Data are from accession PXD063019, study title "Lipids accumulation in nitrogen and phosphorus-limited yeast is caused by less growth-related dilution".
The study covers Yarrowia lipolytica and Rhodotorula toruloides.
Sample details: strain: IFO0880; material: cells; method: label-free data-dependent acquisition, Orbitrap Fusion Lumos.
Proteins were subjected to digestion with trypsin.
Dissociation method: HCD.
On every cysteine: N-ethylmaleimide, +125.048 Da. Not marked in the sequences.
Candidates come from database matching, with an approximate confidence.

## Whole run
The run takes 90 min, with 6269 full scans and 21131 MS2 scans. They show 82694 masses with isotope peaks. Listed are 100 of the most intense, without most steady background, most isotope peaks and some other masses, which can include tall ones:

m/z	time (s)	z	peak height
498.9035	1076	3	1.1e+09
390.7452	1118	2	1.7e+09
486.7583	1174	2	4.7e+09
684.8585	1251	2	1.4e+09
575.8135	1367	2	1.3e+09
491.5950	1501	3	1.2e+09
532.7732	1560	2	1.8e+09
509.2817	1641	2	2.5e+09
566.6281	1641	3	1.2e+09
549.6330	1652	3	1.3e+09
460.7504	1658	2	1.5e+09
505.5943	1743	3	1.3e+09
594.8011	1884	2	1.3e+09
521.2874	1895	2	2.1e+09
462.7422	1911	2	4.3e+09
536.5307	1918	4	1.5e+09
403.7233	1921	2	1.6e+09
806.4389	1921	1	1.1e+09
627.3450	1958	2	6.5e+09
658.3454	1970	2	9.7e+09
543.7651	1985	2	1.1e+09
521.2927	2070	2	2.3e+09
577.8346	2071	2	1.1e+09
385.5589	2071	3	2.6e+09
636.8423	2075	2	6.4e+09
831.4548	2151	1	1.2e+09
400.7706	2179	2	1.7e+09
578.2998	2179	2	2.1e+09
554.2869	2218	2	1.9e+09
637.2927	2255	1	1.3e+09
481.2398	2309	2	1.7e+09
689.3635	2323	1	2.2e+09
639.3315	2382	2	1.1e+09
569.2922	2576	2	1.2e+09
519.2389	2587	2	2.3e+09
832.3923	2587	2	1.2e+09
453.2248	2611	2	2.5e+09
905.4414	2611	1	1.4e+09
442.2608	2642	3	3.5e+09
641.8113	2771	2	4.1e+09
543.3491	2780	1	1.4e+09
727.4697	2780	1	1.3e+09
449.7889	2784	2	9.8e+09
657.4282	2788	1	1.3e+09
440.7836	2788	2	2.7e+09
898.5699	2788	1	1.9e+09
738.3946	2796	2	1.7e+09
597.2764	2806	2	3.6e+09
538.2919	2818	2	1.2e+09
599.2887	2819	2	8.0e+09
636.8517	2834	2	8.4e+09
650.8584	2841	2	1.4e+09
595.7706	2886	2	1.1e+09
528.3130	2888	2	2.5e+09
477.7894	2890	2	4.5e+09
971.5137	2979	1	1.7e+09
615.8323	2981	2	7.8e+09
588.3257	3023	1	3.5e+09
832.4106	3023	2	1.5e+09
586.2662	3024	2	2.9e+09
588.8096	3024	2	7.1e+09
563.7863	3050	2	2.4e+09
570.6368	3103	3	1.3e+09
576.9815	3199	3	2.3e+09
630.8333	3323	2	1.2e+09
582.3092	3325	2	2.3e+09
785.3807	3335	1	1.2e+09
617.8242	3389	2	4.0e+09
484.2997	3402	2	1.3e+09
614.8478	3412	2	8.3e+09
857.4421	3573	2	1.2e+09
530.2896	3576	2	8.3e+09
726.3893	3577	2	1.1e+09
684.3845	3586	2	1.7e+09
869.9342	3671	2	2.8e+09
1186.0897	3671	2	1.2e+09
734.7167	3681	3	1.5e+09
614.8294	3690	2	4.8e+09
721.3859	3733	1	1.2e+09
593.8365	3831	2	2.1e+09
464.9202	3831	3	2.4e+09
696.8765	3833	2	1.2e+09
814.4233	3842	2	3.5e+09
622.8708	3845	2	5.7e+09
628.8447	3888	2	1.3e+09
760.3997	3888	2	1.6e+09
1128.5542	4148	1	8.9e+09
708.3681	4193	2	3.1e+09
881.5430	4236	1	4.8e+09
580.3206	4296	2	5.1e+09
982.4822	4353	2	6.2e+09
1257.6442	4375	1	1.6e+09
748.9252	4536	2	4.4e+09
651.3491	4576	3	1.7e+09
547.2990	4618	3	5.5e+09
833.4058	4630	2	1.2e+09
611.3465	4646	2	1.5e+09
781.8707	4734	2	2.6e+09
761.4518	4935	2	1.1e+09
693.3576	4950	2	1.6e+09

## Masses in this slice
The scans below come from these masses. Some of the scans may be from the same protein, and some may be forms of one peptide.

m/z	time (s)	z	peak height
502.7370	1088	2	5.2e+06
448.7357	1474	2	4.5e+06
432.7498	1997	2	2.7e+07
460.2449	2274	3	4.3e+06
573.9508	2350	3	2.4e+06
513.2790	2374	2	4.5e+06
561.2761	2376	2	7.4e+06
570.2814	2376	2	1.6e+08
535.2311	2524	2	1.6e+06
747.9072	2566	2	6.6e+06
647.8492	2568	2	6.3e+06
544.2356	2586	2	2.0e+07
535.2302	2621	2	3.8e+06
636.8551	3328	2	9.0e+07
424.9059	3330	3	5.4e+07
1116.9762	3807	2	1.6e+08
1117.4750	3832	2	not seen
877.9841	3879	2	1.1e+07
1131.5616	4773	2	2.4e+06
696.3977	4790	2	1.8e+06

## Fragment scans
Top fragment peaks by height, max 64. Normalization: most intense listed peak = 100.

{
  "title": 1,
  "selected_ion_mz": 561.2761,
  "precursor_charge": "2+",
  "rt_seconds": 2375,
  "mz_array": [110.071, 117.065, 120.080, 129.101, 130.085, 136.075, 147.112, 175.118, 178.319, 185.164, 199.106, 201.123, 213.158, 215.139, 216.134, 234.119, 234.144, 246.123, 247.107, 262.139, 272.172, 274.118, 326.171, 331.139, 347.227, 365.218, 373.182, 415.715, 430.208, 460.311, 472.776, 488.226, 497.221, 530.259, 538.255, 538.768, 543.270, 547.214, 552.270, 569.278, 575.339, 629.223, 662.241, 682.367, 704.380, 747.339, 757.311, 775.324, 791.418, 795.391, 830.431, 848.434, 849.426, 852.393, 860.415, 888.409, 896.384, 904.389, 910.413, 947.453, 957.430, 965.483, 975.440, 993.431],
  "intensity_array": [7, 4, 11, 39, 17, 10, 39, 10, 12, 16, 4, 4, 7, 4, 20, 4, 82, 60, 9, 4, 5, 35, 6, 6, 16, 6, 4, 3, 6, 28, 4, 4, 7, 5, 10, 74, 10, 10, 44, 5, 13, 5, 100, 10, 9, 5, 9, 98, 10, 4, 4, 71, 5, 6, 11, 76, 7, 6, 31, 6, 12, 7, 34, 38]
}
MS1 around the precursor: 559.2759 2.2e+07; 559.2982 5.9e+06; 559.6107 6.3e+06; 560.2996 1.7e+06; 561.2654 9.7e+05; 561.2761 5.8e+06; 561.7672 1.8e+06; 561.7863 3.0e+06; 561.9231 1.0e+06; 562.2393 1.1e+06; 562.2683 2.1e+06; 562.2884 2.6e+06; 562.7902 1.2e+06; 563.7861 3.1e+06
Assignments: nothing assigned
Peptide: not identified

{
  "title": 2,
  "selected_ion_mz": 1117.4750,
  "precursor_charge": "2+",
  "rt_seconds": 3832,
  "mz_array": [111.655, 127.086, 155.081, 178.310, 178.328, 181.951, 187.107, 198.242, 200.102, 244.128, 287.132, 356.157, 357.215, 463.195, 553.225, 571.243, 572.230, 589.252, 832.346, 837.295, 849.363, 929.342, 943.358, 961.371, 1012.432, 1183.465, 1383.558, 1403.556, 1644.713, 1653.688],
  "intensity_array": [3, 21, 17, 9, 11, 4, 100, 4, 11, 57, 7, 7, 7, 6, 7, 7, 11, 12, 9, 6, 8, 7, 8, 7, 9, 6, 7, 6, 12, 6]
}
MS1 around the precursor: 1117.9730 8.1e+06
Assignments: 127.086 [GP-CO internal], 155.081 [GP internal], 187.107 [y2], 200.102 [b2], 244.128 [y3], 287.132 [b3], 356.157 [b4-H2O], 357.215 [y4], 463.195 [YNGQ internal], 571.243 [b6-H2O], 572.230 [b6-NH3], 589.252 [b6], 832.346 [b8-NH3], 849.363 [b8], 929.342 [PYYCYN internal], 1012.432 [b9], 1403.556 [b11], 1644.713 [y14]
Peptide: AQSSTNPYYCYNGQSSLGPA as its M+1 isotope
Chance of being right: 0.80
Could also be: AQSSTNPYYCYN(+0.98)GQSSLGPA [0.10]
Deamidation and a 13C precursor both add about 1 Da.

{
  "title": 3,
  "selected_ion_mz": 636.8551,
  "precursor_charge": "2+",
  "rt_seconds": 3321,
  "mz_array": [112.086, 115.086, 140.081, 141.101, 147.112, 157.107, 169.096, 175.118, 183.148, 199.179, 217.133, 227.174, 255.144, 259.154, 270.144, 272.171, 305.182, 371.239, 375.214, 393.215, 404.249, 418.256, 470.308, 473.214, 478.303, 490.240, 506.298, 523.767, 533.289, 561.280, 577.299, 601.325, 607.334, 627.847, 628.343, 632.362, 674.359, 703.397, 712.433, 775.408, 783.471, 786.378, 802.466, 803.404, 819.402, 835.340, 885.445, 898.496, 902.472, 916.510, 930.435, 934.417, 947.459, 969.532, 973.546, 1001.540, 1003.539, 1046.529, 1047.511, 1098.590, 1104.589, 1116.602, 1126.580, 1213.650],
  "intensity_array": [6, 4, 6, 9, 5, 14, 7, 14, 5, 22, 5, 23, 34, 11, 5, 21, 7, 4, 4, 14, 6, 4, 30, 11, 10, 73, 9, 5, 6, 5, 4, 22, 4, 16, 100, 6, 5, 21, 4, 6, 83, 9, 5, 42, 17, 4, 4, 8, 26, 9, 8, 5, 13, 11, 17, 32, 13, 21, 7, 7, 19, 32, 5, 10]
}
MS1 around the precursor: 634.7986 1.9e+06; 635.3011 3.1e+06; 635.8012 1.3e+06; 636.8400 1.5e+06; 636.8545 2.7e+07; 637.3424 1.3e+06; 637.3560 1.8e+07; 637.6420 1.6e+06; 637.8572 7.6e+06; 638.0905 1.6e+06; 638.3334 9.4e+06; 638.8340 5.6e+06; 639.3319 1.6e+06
Assignments: 112.086 [Imm-R-NH3], 157.107 [y1-H2O], 175.118 [y1], 255.144 [y2-NH3], 272.171 [y2], 371.239 [y3], 375.214 [b3], 470.308 [y4], 473.214 [b4-NH3], 490.240 [b4], 561.280 [b5], 627.847 [parent-H2O++], 628.343 [parent-NH3++], 674.359 [b6], 712.433 [y6], 775.408 [a7], 783.471 [y7], 786.378 [b7-NH3], 803.404 [b7], 885.445 [b8-NH3], 898.496 [y8], 902.472 [b8], 969.532 [y9], 973.546 [a9], 1001.540 [b9], 1098.590 [b10], 1116.602 [y10]
Peptide: RFADALEVVPR
Chance of being right: 0.99
Could also be: n/a
Probable second peptide in the scan: APTSNVAVEVGTK, charge 2, m/z 636.84; its peaks: 147.112 [y1], 169.096 [b2], 270.144 [b3], 305.182 [y3], 404.249 [y4], 533.289 [y5], 632.362 [y6], 703.397 [y7], 802.466 [y8], 916.510 [y9], 1003.539 [y10], 1104.589 [y11]

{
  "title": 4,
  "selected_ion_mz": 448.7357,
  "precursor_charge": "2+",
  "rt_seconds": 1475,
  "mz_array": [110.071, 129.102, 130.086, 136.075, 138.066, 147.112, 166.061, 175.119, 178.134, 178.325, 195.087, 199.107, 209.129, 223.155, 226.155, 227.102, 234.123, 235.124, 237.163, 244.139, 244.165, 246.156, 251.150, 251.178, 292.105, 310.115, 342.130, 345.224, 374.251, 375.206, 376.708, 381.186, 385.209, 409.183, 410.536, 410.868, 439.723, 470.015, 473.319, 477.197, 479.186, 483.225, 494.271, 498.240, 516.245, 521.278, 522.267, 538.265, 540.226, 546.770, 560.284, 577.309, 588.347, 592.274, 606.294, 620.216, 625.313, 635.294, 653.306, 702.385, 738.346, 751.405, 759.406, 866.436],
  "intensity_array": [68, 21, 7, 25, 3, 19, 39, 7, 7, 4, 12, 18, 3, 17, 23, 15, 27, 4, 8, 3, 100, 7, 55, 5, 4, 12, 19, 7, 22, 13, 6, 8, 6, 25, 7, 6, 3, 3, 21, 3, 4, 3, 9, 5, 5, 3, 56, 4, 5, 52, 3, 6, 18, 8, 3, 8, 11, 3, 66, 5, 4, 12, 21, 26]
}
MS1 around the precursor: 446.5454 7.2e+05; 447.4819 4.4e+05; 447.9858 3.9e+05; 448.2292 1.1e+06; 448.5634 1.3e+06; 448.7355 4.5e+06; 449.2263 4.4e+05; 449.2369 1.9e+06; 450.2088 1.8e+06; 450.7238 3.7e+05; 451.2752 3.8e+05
Assignments: 110.071 [Imm-H], 129.102 [y1-H2O], 130.086 [y1-NH3], 147.112 [y1], 195.087 [b2], 226.155 [y2-H2O], 244.165 [y2], 292.105 [b3-H2O], 310.115 [b3], 375.206 [y3], 381.186 [a4], 385.209 [GDVI internal], 409.183 [b4], 494.271 [a5], 522.267 [b5], 625.313 [a6], 635.294 [b6-H2O], 653.306 [b6], 702.385 [y6], 759.406 [y7]
Peptide: HGDVIMPK
Chance of being right: 0.99
Could also be: n/a

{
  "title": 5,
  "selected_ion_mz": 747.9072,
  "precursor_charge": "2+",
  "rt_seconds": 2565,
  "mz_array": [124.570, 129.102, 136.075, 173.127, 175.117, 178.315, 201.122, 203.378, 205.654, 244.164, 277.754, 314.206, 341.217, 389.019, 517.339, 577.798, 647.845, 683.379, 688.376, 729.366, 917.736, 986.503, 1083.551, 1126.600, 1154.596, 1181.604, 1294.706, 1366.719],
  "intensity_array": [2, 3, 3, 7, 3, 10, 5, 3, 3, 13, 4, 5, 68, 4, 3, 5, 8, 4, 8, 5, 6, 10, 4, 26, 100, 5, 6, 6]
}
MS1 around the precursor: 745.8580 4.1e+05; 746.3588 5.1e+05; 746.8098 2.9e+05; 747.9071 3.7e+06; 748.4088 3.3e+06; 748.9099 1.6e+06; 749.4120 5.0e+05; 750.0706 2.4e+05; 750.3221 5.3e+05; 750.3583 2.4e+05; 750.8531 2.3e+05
Assignments: 129.102 [y1-H2O], 173.127 [a2], 201.122 [b2], 244.164 [y2], 314.206 [b3], 341.217 [y3], 577.798 [b12++], 647.845 [y13++], 688.376 [b6], 986.503 [b10], 1083.551 [b11], 1126.600 [a12], 1154.596 [b12], 1181.604 [y12]
Peptide: SIIMSRPSGGPAPPK
Chance of being right: 0.99
Could also be: n/a

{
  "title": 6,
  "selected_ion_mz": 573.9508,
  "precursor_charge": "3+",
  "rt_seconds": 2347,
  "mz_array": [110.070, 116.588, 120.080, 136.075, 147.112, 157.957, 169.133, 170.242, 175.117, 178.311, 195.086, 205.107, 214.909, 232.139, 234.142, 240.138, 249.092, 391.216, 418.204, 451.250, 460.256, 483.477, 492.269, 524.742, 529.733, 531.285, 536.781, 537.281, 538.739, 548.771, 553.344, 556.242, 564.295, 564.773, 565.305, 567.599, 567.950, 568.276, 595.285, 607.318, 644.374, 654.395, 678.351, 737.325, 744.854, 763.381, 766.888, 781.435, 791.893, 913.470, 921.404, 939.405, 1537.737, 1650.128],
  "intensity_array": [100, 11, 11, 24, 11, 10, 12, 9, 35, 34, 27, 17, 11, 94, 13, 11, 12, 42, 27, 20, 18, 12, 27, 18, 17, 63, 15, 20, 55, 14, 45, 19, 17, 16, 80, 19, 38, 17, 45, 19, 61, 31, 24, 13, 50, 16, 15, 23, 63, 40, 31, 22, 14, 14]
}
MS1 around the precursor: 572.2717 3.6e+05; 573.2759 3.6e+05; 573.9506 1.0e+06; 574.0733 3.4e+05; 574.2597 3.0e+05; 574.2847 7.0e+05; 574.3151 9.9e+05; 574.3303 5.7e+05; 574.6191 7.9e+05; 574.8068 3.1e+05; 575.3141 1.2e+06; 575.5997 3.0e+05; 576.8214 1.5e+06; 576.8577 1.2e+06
Assignments: 110.070 [Imm-H], 175.117 [y1], 195.086 [b2], 232.139 [y2], 391.216 [y7++], 418.204 [y4], 492.269 [y9++], 529.733 [b10-H2O++], 531.285 [y5], 538.739 [b10++], 567.950 [parent-H2O+++], 568.276 [parent-NH3+++], 595.285 [b11++], 644.374 [y6], 678.351 [b13-H2O++], 737.325 [b7], 744.854 [b14++], 763.381 [y14++], 781.435 [y7], 791.893 [y15++], 921.404 [b9-H2O], 939.405 [b9]
Peptide: HGGLQEDTTHLIADGR
Chance of being right: 0.99
Could also be: n/a

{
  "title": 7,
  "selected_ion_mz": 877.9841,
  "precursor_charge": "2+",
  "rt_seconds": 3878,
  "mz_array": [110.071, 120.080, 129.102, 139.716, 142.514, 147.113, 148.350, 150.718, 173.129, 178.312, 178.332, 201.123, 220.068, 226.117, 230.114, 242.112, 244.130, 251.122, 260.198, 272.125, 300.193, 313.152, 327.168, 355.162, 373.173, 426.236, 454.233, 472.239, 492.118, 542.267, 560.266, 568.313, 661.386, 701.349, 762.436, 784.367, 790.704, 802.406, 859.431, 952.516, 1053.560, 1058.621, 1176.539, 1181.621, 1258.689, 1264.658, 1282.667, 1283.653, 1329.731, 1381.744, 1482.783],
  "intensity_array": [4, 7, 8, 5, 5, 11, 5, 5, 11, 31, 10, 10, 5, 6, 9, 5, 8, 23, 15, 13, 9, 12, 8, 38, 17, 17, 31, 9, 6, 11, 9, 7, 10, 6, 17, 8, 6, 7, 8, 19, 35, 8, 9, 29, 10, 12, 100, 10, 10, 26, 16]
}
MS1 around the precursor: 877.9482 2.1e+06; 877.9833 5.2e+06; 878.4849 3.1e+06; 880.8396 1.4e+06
Assignments: 129.102 [y1-H2O], 147.113 [y1], 242.112 [b3], 260.198 [y2], 313.152 [b4], 426.236 [b5], 568.313 [b7], 1058.621 [y10], 1258.689 [y12], 1329.731 [y13]
Peptide: PSGALAAETNTLNGVVLK
Chance of being right: 0.90
Could also be: n/a

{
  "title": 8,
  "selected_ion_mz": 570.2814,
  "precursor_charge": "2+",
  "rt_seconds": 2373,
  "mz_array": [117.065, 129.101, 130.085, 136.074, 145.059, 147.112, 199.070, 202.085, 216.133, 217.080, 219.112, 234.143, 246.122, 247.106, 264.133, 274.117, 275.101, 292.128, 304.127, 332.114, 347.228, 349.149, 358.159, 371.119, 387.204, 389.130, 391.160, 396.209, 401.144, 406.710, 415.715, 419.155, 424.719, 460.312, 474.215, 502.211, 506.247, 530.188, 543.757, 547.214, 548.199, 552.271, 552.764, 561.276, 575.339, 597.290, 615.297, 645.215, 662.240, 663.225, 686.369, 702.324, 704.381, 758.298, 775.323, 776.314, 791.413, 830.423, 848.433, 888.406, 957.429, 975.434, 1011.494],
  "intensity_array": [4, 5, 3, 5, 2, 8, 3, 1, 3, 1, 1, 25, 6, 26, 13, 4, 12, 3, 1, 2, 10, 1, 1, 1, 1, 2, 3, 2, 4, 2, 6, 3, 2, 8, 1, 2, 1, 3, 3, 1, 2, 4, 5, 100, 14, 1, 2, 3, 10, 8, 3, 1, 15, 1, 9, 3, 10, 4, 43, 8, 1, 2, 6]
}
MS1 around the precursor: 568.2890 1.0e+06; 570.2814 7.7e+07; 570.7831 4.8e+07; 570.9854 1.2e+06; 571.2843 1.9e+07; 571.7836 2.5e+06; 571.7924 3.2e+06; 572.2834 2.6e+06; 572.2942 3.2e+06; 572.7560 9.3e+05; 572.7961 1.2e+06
Assignments: 117.065 [GS-CO internal], 129.101 [y1-H2O], 130.085 [y1-NH3], 136.074 [Imm-Y], 145.059 [GS internal], 147.112 [y1], 199.070 [SE-H2O internal], 216.133 [y2-H2O], 217.080 [SE internal], 234.143 [y2], 264.133 [a2], 274.117 [b2-H2O], 275.101 [b2-NH3], 292.128 [b2], 347.228 [y3], 349.149 [b3], 358.159 [EDL internal], 387.204 [y7-H2O++], 389.130 [GSED internal], 396.209 [y7++], 415.715 [y8-H2O++], 419.155 [b4-NH3], 424.719 [y8++], 460.312 [y4], 506.247 [y9++], 547.214 [b5-H2O], 548.199 [b5-NH3], 561.276 [parent-H2O++], 575.339 [y5], 662.240 [b6-H2O], 663.225 [b6-NH3], 686.369 [y6-H2O], 704.381 [y6], 775.323 [b7-H2O], 776.314 [b7-NH3], 791.413 [y7], 830.423 [y8-H2O], 848.433 [y8], 888.406 [b8-H2O], 975.434 [b9-H2O], 1011.494 [y9]
Peptide: QYGSEDLLSK
Chance of being right: 0.99
Could also be: n/a

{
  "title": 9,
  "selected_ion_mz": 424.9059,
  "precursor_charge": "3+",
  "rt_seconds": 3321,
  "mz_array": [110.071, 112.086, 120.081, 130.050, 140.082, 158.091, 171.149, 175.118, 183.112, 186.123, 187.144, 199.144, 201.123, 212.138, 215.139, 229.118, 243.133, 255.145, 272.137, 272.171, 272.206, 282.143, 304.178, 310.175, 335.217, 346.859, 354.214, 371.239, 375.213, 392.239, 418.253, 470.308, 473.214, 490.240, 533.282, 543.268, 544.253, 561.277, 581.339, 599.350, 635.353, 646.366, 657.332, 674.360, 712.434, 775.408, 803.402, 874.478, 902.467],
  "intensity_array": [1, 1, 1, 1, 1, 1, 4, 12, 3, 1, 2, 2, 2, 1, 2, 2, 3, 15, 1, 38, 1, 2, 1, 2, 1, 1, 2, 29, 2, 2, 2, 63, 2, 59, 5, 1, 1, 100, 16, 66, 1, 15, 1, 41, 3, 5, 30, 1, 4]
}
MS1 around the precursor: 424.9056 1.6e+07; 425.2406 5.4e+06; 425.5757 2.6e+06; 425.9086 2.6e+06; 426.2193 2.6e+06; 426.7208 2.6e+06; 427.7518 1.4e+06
The same neutral mass as scan 3, in a different charge state and at about the same time. Recurring here: scan 3's b6, b7, b8, y1, y2, y3, y4 and y6.
Assignments: 112.086 [Imm-R-NH3], 120.081 [Imm-F], 158.091 [y1-NH3], 171.149 [VV-CO internal], 175.118 [y1], 186.123 [y3++], 199.144 [VV internal], 201.123 [EV-CO internal], 215.139 [LE-CO internal], 229.118 [EV internal], 243.133 [LE internal], 255.145 [y2-NH3], 272.137 [b5-H2O++], 272.171 [y2], 304.178 [b2], 354.214 [y3-NH3], 371.239 [y3], 375.213 [b3], 392.239 [y7++], 470.308 [y4], 473.214 [b4-NH3], 490.240 [b4], 533.282 [a5], 543.268 [b5-H2O], 544.253 [b5-NH3], 561.277 [b5], 581.339 [y5-H2O], 599.350 [y5], 646.366 [a6], 657.332 [b6-NH3], 674.360 [b6], 712.434 [y6], 775.408 [a7], 803.402 [b7], 874.478 [a8], 902.467 [b8]
Peptide: RFADALEVVPR
Chance of being right: 0.99
Could also be: n/a

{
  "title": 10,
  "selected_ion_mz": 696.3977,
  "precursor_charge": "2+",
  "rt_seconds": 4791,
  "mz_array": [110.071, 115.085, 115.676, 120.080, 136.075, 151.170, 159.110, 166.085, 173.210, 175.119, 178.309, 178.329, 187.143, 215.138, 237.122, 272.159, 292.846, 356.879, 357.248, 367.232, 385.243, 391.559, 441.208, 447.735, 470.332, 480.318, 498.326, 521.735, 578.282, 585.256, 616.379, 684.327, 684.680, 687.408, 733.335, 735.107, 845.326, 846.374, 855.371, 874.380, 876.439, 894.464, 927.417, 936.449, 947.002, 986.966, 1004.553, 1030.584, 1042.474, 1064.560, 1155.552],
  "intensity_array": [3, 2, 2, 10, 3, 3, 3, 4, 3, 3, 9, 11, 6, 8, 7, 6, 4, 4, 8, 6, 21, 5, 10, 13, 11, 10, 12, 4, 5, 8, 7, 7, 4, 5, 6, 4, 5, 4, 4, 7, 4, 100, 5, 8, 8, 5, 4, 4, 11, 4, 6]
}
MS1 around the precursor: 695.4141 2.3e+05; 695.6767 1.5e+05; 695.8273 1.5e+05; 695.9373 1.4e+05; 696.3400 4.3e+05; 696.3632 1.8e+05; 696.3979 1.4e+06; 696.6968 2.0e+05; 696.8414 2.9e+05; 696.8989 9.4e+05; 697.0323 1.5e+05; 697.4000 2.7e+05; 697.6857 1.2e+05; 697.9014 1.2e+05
Assignments: 110.071 [Imm-H], 187.143 [a2], 215.138 [b2], 272.159 [TLG internal], 357.248 [a4], 367.232 [b4-H2O], 385.243 [b4], 441.208 [y4], 447.735 [y9++], 470.332 [a5], 480.318 [b5-H2O], 498.326 [b5], 585.256 [y6], 684.327 [y7], 894.464 [y9], 1064.560 [y11]
Peptide: ITLGIPIVGSPSTH
Chance of being right: 0.99
Could also be: n/a

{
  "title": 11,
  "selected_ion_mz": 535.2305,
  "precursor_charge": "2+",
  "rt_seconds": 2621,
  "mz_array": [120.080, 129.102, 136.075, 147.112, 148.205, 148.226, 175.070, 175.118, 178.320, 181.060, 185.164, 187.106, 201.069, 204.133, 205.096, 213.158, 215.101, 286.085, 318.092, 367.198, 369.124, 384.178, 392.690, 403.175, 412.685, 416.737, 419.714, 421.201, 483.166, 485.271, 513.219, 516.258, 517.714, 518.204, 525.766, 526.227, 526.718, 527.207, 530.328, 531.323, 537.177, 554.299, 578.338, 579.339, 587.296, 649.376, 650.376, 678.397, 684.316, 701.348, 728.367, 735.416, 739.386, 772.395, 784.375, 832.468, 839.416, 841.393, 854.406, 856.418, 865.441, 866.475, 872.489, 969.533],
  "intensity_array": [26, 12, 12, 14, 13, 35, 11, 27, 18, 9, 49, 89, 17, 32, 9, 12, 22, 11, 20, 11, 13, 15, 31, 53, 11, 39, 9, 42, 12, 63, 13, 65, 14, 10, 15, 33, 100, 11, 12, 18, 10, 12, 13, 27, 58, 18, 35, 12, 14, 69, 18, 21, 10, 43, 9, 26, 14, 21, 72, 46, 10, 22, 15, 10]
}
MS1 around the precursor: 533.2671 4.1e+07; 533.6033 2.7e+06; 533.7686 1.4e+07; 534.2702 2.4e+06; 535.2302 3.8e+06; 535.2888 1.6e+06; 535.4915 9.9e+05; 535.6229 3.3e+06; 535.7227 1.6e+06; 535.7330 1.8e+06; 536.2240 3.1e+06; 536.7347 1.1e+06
Assignments: 175.118 [y1], 201.069 [a1], 286.085 [b2], 369.124 [b3], 384.178 [y6-NH3++], 392.690 [y6++], 403.175 [y2], 412.685 [y7-NH3++], 421.201 [y7++], 483.166 [b4], 516.258 [y3], 526.227 [parent-H2O++], 526.718 [parent-NH3++], 537.177 [b5-NH3], 587.296 [y4], 684.316 [y5-NH3], 784.375 [y6], 841.393 [y7]
Peptide: CGT(-18.01)NAICR
Chance of being right: 0.90
Could also be: n/a

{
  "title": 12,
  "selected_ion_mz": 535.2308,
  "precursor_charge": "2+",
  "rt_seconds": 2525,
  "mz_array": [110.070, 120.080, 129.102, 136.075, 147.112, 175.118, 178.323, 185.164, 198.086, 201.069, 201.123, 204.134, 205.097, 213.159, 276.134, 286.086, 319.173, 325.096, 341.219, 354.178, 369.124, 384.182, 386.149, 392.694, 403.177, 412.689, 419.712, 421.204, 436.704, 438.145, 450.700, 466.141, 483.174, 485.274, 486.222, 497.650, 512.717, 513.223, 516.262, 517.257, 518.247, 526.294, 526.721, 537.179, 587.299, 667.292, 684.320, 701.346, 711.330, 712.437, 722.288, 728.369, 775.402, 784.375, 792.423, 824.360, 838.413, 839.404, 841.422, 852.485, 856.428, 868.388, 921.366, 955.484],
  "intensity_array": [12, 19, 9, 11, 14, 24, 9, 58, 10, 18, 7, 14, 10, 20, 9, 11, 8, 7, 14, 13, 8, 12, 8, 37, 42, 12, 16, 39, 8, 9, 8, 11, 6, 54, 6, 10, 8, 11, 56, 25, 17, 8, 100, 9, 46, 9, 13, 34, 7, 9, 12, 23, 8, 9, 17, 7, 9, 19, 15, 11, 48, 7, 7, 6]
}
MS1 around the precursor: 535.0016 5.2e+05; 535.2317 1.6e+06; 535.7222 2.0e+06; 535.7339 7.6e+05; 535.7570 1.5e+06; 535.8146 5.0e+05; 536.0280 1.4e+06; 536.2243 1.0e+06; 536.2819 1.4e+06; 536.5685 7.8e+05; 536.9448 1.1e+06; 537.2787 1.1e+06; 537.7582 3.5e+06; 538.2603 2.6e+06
Same precursor as scan 11, but 2 min earlier. Recurring here: that scan's b4, y1, y2, y3, y4, y6, y6++ and y7++.
Assignments: 175.118 [y1], 198.086 [T(-18.01)N internal], 201.069 [a1], 286.086 [b2], 369.124 [b3], 384.182 [y6-NH3++], 386.149 [y2-NH3], 392.694 [y6++], 403.177 [y2], 412.689 [y7-NH3++], 421.204 [y7++], 466.141 [b4-NH3], 483.174 [b4], 516.262 [y3], 526.721 [parent-NH3++], 537.179 [b5-NH3], 587.299 [y4], 667.292 [b6], 684.320 [y5-NH3], 701.346 [y5], 784.375 [y6]
Peptide: CGT(-18.01)NAICR
Chance of being right: 0.90
Could also be: n/a

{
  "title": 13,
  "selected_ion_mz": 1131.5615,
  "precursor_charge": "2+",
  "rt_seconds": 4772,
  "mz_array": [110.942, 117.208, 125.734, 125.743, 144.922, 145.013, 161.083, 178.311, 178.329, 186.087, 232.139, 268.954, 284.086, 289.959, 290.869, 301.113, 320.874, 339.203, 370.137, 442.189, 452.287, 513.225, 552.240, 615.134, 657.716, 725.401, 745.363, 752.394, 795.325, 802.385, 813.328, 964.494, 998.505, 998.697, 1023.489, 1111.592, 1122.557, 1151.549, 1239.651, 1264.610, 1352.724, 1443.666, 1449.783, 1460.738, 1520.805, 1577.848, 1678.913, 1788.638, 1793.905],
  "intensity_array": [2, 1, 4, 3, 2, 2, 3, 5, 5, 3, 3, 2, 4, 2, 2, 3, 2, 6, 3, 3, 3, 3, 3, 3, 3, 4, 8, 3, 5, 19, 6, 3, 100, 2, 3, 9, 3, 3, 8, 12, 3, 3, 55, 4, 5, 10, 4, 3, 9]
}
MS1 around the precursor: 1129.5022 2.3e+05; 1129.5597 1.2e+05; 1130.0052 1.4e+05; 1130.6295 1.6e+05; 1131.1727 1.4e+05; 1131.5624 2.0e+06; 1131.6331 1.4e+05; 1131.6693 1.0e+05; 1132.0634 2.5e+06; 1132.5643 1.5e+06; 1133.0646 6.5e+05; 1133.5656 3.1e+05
Assignments: nothing assigned
Peptide: not identified

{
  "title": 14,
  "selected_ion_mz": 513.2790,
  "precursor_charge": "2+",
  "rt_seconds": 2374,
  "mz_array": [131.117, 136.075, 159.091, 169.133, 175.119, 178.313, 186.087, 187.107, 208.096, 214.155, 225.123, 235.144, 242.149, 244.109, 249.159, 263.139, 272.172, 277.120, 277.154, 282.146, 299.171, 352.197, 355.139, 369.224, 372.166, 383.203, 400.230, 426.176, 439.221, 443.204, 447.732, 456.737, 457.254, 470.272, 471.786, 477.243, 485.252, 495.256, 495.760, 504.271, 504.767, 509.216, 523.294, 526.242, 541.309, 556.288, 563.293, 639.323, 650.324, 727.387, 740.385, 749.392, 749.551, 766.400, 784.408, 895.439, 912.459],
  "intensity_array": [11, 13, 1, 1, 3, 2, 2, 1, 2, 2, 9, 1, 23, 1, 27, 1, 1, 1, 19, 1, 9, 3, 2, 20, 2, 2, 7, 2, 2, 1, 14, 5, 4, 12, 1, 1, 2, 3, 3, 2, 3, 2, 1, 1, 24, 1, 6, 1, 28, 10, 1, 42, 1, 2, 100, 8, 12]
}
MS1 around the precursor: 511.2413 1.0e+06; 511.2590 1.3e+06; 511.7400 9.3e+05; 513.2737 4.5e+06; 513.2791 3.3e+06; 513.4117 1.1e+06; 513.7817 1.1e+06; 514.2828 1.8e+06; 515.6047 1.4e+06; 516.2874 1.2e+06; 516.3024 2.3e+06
Assignments: 159.091 [Imm-W], 175.119 [y1], 186.087 [QG internal], 214.155 [a2], 225.123 [b2-NH3], 242.149 [b2], 244.109 [GW internal], 272.172 [y2], 282.146 [b3-NH3], 299.171 [b3], 352.197 [y3-NH3], 369.224 [y3], 372.166 [QGW internal], 443.204 [QGWA internal], 447.732 [y8-H2O++], 456.737 [y8++], 457.254 [a4], 470.272 [y4], 485.252 [b4], 504.271 [parent-H2O++], 504.767 [parent-NH3++], 523.294 [y5-H2O], 541.309 [y5], 556.288 [b5], 639.323 [b6-H2O], 727.387 [y6], 766.400 [y7-H2O], 784.408 [y7], 895.439 [y8-NH3], 912.459 [y8]
Peptide: IQGWATPPR
Chance of being right: 0.99
Could also be: n/a

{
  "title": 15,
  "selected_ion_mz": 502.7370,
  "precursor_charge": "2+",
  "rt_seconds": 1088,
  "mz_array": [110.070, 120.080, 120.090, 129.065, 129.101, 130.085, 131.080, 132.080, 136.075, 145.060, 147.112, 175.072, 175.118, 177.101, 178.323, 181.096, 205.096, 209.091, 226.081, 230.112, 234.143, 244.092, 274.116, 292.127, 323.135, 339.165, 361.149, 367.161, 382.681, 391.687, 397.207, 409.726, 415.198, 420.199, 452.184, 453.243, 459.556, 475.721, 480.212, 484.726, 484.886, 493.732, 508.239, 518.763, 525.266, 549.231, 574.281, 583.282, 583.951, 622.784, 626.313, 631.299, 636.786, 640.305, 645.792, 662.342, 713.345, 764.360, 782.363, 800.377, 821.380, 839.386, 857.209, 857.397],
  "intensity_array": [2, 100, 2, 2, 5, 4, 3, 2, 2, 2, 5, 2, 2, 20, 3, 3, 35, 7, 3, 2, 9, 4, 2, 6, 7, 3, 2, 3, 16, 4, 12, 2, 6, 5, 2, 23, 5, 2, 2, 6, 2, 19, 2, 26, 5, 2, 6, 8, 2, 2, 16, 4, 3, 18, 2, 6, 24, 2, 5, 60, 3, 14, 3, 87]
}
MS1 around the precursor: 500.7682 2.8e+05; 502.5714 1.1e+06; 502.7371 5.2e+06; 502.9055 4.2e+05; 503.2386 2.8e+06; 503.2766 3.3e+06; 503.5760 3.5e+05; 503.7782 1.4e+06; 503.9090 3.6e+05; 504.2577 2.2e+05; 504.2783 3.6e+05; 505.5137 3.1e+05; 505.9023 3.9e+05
Assignments: 120.080 [Imm-F], 129.101 [y1-H2O], 130.085 [y1-NH3], 136.075 [Imm-Y], 145.060 [GS internal], 147.112 [y1], 175.072 [SS internal], 177.101 [a2], 205.096 [b2], 230.112 [TQ internal], 234.143 [y2], 274.116 [b3-H2O], 292.127 [b3], 361.149 [b4-H2O], 391.687 [y7-H2O++], 397.207 [y3], 420.199 [y8-H2O++], 480.212 [b5], 493.732 [parent-H2O++], 508.239 [y4-NH3], 525.266 [y4], 626.313 [y5], 713.345 [y6], 782.363 [y7-H2O], 800.377 [y7], 839.386 [y8-H2O], 857.397 [y8]
Peptide: FGSSTQYSK
Chance of being right: 0.99
Could also be: n/a

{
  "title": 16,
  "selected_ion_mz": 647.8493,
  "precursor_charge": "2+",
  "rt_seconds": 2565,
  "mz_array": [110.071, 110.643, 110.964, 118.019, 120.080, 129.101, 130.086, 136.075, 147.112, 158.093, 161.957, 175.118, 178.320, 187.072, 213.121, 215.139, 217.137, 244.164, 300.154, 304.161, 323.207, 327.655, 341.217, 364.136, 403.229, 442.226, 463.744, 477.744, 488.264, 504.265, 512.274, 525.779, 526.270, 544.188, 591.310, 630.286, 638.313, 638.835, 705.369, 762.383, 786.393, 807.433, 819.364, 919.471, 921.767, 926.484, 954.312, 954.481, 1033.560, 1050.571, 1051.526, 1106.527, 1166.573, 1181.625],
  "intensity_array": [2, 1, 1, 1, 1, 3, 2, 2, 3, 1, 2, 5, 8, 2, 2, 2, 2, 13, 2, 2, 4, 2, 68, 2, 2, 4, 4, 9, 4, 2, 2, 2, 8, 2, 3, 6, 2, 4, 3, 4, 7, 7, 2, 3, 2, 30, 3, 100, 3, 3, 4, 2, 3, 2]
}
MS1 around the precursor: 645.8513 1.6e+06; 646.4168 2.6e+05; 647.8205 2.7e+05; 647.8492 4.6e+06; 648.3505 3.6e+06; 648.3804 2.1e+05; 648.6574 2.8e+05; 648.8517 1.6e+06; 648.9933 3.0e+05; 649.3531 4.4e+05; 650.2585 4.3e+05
Relative to scan 5, this peptide measures about 200.12 Da lighter. Recurring here: scan 5's y2 and y3. Moved by the same mass, divided by the ion's charge: that scan's b6 to 488.264 (b4 here), b10 to 786.393 (b8 here), b12 to 954.481 (b10 here), b12++ to 477.744 (b10++ here).
Assignments: 129.101 [y1-H2O], 130.086 [y1-NH3], 147.112 [y1], 217.137 [a2], 244.164 [y2], 323.207 [y3-H2O], 341.217 [y3], 442.226 [b9++], 477.744 [b10++], 488.264 [b4], 526.270 [b11++], 591.310 [y12++], 638.835 [parent-H2O++], 786.393 [b8], 807.433 [y9], 926.484 [a10], 954.481 [b10], 1050.571 [y11], 1051.526 [b11]
Peptide: IMSRPSGGPAPPK
Chance of being right: 0.99
Could also be: n/a

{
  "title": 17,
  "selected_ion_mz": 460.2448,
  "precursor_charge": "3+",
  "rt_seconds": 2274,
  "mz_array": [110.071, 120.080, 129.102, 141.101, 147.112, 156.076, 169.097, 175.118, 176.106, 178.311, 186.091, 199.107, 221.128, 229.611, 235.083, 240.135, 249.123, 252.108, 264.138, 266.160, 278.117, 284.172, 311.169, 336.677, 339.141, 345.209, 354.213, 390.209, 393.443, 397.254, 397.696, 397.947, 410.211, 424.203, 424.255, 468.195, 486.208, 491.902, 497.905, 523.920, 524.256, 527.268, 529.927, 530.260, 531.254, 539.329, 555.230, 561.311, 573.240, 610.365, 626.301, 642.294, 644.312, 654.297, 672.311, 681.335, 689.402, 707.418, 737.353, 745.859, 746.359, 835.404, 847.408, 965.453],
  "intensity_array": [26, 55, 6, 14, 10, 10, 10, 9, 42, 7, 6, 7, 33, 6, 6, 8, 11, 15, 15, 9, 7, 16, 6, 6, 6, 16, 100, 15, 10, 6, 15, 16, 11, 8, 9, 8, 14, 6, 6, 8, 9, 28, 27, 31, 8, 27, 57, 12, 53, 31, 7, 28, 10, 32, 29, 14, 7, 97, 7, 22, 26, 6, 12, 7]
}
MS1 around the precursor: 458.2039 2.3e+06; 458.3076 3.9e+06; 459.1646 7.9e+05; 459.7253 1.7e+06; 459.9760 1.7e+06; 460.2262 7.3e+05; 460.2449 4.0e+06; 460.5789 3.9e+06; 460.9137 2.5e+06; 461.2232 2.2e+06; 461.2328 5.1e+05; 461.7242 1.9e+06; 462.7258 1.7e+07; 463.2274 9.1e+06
Assignments: 110.071 [Imm-H], 120.080 [Imm-F], 129.102 [y1-H2O], 141.101 [PA-CO internal], 147.112 [y1], 169.097 [PA internal], 235.083 [b2-NH3], 240.135 [PAA internal], 252.108 [b2], 266.160 [y2-H2O], 278.117 [b5-H2O++], 284.172 [y2], 311.169 [PAAA internal], 339.141 [b3], 354.213 [y7++], 397.254 [y3], 424.255 [PAAAL internal], 468.195 [b4-H2O], 486.208 [b4], 539.329 [y5], 555.230 [b5-H2O], 561.311 [PAAALH internal], 573.240 [b5], 610.365 [y6], 644.312 [a6], 654.297 [b6-H2O], 672.311 [b6], 707.418 [y7], 965.453 [b10-NH3]
Peptide: HNSFSVPAAALHK
Chance of being right: 0.99
Could also be: n/a

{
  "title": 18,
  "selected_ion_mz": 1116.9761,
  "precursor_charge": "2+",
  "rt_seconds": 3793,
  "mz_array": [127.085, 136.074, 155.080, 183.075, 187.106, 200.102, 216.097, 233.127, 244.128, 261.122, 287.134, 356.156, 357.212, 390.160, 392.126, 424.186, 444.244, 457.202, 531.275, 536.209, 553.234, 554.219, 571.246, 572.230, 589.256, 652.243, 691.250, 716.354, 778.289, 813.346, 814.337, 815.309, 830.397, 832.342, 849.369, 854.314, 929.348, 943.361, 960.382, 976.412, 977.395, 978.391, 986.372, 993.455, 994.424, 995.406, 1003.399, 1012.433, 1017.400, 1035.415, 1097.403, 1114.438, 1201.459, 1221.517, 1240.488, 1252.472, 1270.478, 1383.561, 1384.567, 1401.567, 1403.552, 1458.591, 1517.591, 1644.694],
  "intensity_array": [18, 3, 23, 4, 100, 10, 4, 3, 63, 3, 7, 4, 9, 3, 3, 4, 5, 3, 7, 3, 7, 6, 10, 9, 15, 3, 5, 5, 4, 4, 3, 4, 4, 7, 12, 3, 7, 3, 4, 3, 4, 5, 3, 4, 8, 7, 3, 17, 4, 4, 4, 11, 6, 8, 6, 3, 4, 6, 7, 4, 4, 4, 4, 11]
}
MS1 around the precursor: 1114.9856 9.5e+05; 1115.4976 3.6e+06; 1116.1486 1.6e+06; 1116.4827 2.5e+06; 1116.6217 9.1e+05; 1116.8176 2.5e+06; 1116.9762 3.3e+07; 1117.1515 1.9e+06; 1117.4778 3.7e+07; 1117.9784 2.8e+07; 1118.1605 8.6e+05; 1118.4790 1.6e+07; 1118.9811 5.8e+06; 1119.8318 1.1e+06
Assignments: 127.085 [GP-CO internal], 136.074 [Imm-Y], 155.080 [GP internal], 183.075 [b2-NH3], 187.106 [y2], 200.102 [b2], 216.097 [QS internal], 233.127 [PY-CO internal], 244.128 [y3], 261.122 [PY internal], 287.134 [b3], 356.156 [b4-H2O], 357.212 [y4], 390.160 [SSTN internal], 392.126 [YC internal], 424.186 [PYY internal], 444.244 [y5], 457.202 [b5-H2O], 531.275 [y6], 571.246 [b6-H2O], 572.230 [b6-NH3], 589.256 [b6], 652.243 [PYYC internal], 716.354 [y8], 830.397 [y9], 832.342 [b8-NH3], 849.369 [b8], 929.348 [PYYCYN internal], 993.455 [y10], 994.424 [b9-H2O], 995.406 [b9-NH3], 1012.433 [b9], 1221.517 [y11], 1240.488 [b10], 1384.567 [y12], 1403.552 [b11], 1517.591 [b12], 1644.694 [y14]
Peptide: AQSSTNPYYCYNGQSSLGPA
Chance of being right: 0.99
Could also be: n/a

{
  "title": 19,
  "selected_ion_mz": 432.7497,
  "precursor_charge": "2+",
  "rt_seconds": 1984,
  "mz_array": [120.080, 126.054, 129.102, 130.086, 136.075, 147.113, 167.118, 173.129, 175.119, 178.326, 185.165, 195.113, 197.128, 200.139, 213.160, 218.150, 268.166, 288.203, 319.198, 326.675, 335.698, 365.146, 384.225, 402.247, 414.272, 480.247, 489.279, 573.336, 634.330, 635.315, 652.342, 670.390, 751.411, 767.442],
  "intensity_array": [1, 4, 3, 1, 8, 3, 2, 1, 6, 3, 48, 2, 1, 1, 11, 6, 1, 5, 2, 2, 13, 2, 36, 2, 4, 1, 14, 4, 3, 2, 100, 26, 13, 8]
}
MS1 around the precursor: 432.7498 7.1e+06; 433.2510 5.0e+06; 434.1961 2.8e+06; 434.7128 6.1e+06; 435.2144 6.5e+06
Assignments: 136.075 [Imm-Y], 175.119 [y1], 185.165 [a2], 213.160 [b2], 288.203 [y2], 326.675 [y5++], 365.146 [YSN internal], 402.247 [y3], 489.279 [y4], 634.330 [y5-H2O], 635.315 [y5-NH3], 652.342 [y5], 751.411 [y6]
Peptide: LVYSNIR
Chance of being right: 0.99
Could also be: n/a

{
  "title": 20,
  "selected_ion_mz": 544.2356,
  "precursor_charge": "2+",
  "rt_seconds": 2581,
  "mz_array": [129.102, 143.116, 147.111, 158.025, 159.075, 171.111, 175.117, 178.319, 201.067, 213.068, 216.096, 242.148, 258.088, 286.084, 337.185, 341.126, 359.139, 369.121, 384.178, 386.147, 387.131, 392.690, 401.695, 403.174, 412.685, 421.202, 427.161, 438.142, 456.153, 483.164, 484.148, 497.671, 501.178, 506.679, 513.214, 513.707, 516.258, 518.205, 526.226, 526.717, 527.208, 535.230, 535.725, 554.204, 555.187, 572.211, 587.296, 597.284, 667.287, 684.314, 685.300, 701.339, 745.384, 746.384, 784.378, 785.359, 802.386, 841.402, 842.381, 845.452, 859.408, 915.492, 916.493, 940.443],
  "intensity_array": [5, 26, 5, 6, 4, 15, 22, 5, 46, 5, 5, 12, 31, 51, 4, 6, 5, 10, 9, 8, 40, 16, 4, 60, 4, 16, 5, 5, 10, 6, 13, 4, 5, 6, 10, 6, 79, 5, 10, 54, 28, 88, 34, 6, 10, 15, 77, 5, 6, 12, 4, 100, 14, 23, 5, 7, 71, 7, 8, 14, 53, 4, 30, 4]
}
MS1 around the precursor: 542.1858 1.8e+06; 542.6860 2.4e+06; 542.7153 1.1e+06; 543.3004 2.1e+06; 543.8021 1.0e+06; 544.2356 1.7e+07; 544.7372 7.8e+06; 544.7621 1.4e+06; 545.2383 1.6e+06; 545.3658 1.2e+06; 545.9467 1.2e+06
Against scan 12, the neutral mass is about 18.01 Da heavier. The peaks in common include that scan's b2, y1, y2, y3, y4 and y5. Shifted by that mass, divided by the ion's charge: scan 12's b3 to 387.131, b4 to 501.178, b6 to 685.300, y6 to 802.386, y6++ to 401.695.
Assignments: 159.075 [GT internal], 175.117 [y1], 201.067 [a1], 216.096 [TN internal], 258.088 [a2], 286.084 [b2], 359.139 [a3], 369.121 [b3-H2O], 386.147 [y2-NH3], 387.131 [b3], 392.690 [y6-H2O++], 401.695 [y6++], 403.174 [y2], 421.202 [y7-H2O++], 483.164 [b4-H2O], 484.148 [b4-NH3], 501.178 [b4], 516.258 [y3], 535.230 [parent-H2O++], 535.725 [parent-NH3++], 554.204 [b5-H2O], 555.187 [b5-NH3], 572.211 [b5], 587.296 [y4], 667.287 [b6-H2O], 684.314 [y5-NH3], 685.300 [b6], 701.339 [y5], 784.378 [y6-H2O], 785.359 [y6-NH3], 802.386 [y6], 841.402 [y7-H2O], 842.381 [y7-NH3], 859.408 [y7]
Peptide: CGTNAICR
Chance of being right: 0.99
Could also be: n/a

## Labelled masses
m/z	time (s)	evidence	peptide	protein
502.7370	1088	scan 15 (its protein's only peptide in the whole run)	FGSSTQYSK	xanthine dehydrogenase (A0A0K3CJ49) (rests on one peptide)
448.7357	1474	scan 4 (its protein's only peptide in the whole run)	HGDVIMPK	Sulfhydryl oxidase (A0A2T0A3J4) (rests on one peptide)
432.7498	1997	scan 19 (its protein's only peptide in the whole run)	LVYSNIR	Uncharacterized protein (A0A2S9ZXR5) (rests on one peptide)
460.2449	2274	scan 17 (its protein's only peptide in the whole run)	HNSFSVPAAALHK	PIN domain-like protein (A0A2S9ZVR1) (rests on one peptide)
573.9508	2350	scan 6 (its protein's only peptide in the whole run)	HGGLQEDTTHLIADGR	Proteophosphoglycan ppg4 (A0A2S9ZY70) (rests on one peptide)
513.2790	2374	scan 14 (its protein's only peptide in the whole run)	IQGWATPPR	Uncharacterized protein (A0A0K3C9Z1) (rests on one peptide)
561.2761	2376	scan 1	unlabelled	-
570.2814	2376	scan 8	QYGSEDLLSK	BY PROTMAP: gi|472587108|gb|EMS24607.1| T-complex protein 1 subunit theta [Rhodosporidium toruloides NP11] gi|647394706|emb|CDR35939.1| RHTO0S01e10594g1_1 [Rhodosporidium toruloides] (A0A0K3C6U1)
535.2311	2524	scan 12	CGT(-18.01)NAICR	FGENESH: predicted gene_9.479 protein (A0A0K3CKS7)
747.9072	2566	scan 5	SIIMSRPSGGPAPPK	BY PROTMAP: gi|472587108|gb|EMS24607.1| T-complex protein 1 subunit theta [Rhodosporidium toruloides NP11] gi|647394706|emb|CDR35939.1| RHTO0S01e10594g1_1 [Rhodosporidium toruloides] (A0A0K3C6U1)
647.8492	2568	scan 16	IMSRPSGGPAPPK	BY PROTMAP: gi|472587108|gb|EMS24607.1| T-complex protein 1 subunit theta [Rhodosporidium toruloides NP11] gi|647394706|emb|CDR35939.1| RHTO0S01e10594g1_1 [Rhodosporidium toruloides] (A0A0K3C6U1)
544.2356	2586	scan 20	CGTNAICR	FGENESH: predicted gene_9.479 protein (A0A0K3CKS7)
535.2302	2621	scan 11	CGT(-18.01)NAICR	FGENESH: predicted gene_9.479 protein (A0A0K3CKS7)
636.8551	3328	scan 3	RFADALEVVPR	BY PROTMAP: gi|472587108|gb|EMS24607.1| T-complex protein 1 subunit theta [Rhodosporidium toruloides NP11] gi|647394706|emb|CDR35939.1| RHTO0S01e10594g1_1 [Rhodosporidium toruloides] (A0A0K3C6U1)
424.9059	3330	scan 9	RFADALEVVPR	BY PROTMAP: gi|472587108|gb|EMS24607.1| T-complex protein 1 subunit theta [Rhodosporidium toruloides NP11] gi|647394706|emb|CDR35939.1| RHTO0S01e10594g1_1 [Rhodosporidium toruloides] (A0A0K3C6U1)
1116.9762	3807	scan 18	AQSSTNPYYCYNGQSSLGPA	FGENESH: predicted gene_9.479 protein (A0A0K3CKS7)
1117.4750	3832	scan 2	AQSSTNPYYCYNGQSSLGPA as its M+1 isotope (uncertain)	FGENESH: predicted gene_9.479 protein (A0A0K3CKS7)
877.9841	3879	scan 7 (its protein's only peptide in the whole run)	PSGALAAETNTLNGVVLK	RHTO0S12e05842g1_1 (A0A061BHV8) (rests on one peptide)
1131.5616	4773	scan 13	unlabelled	-
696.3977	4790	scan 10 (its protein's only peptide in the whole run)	ITLGIPIVGSPSTH	Alpha/Beta hydrolase fold (A0A0K3CRF1) (rests on one peptide)

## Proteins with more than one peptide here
- Scans 2, 11, 12, 18 and 20: 2 peptides of FGENESH: predicted gene_9.479 protein (FGENESH: predicted gene_9.479, A0A0K3CKS7). These scans cover residues 112-119 and 254-273 of its 273 residues.
- Scans 3, 5, 8, 9 and 16: 4 peptides of BY PROTMAP: gi|472587108|gb|EMS24607.1| T-complex protein 1 subunit theta [Rhodosporidium toruloides NP11] gi|647394706|emb|CDR35939.1| RHTO0S01e10594g1_1 [Rhodosporidium toruloides] (FGENESH: predicted gene_2.419, A0A0K3C6U1). These scans cover residues 180-189, 449-459 and 533-547 of its 555 residues.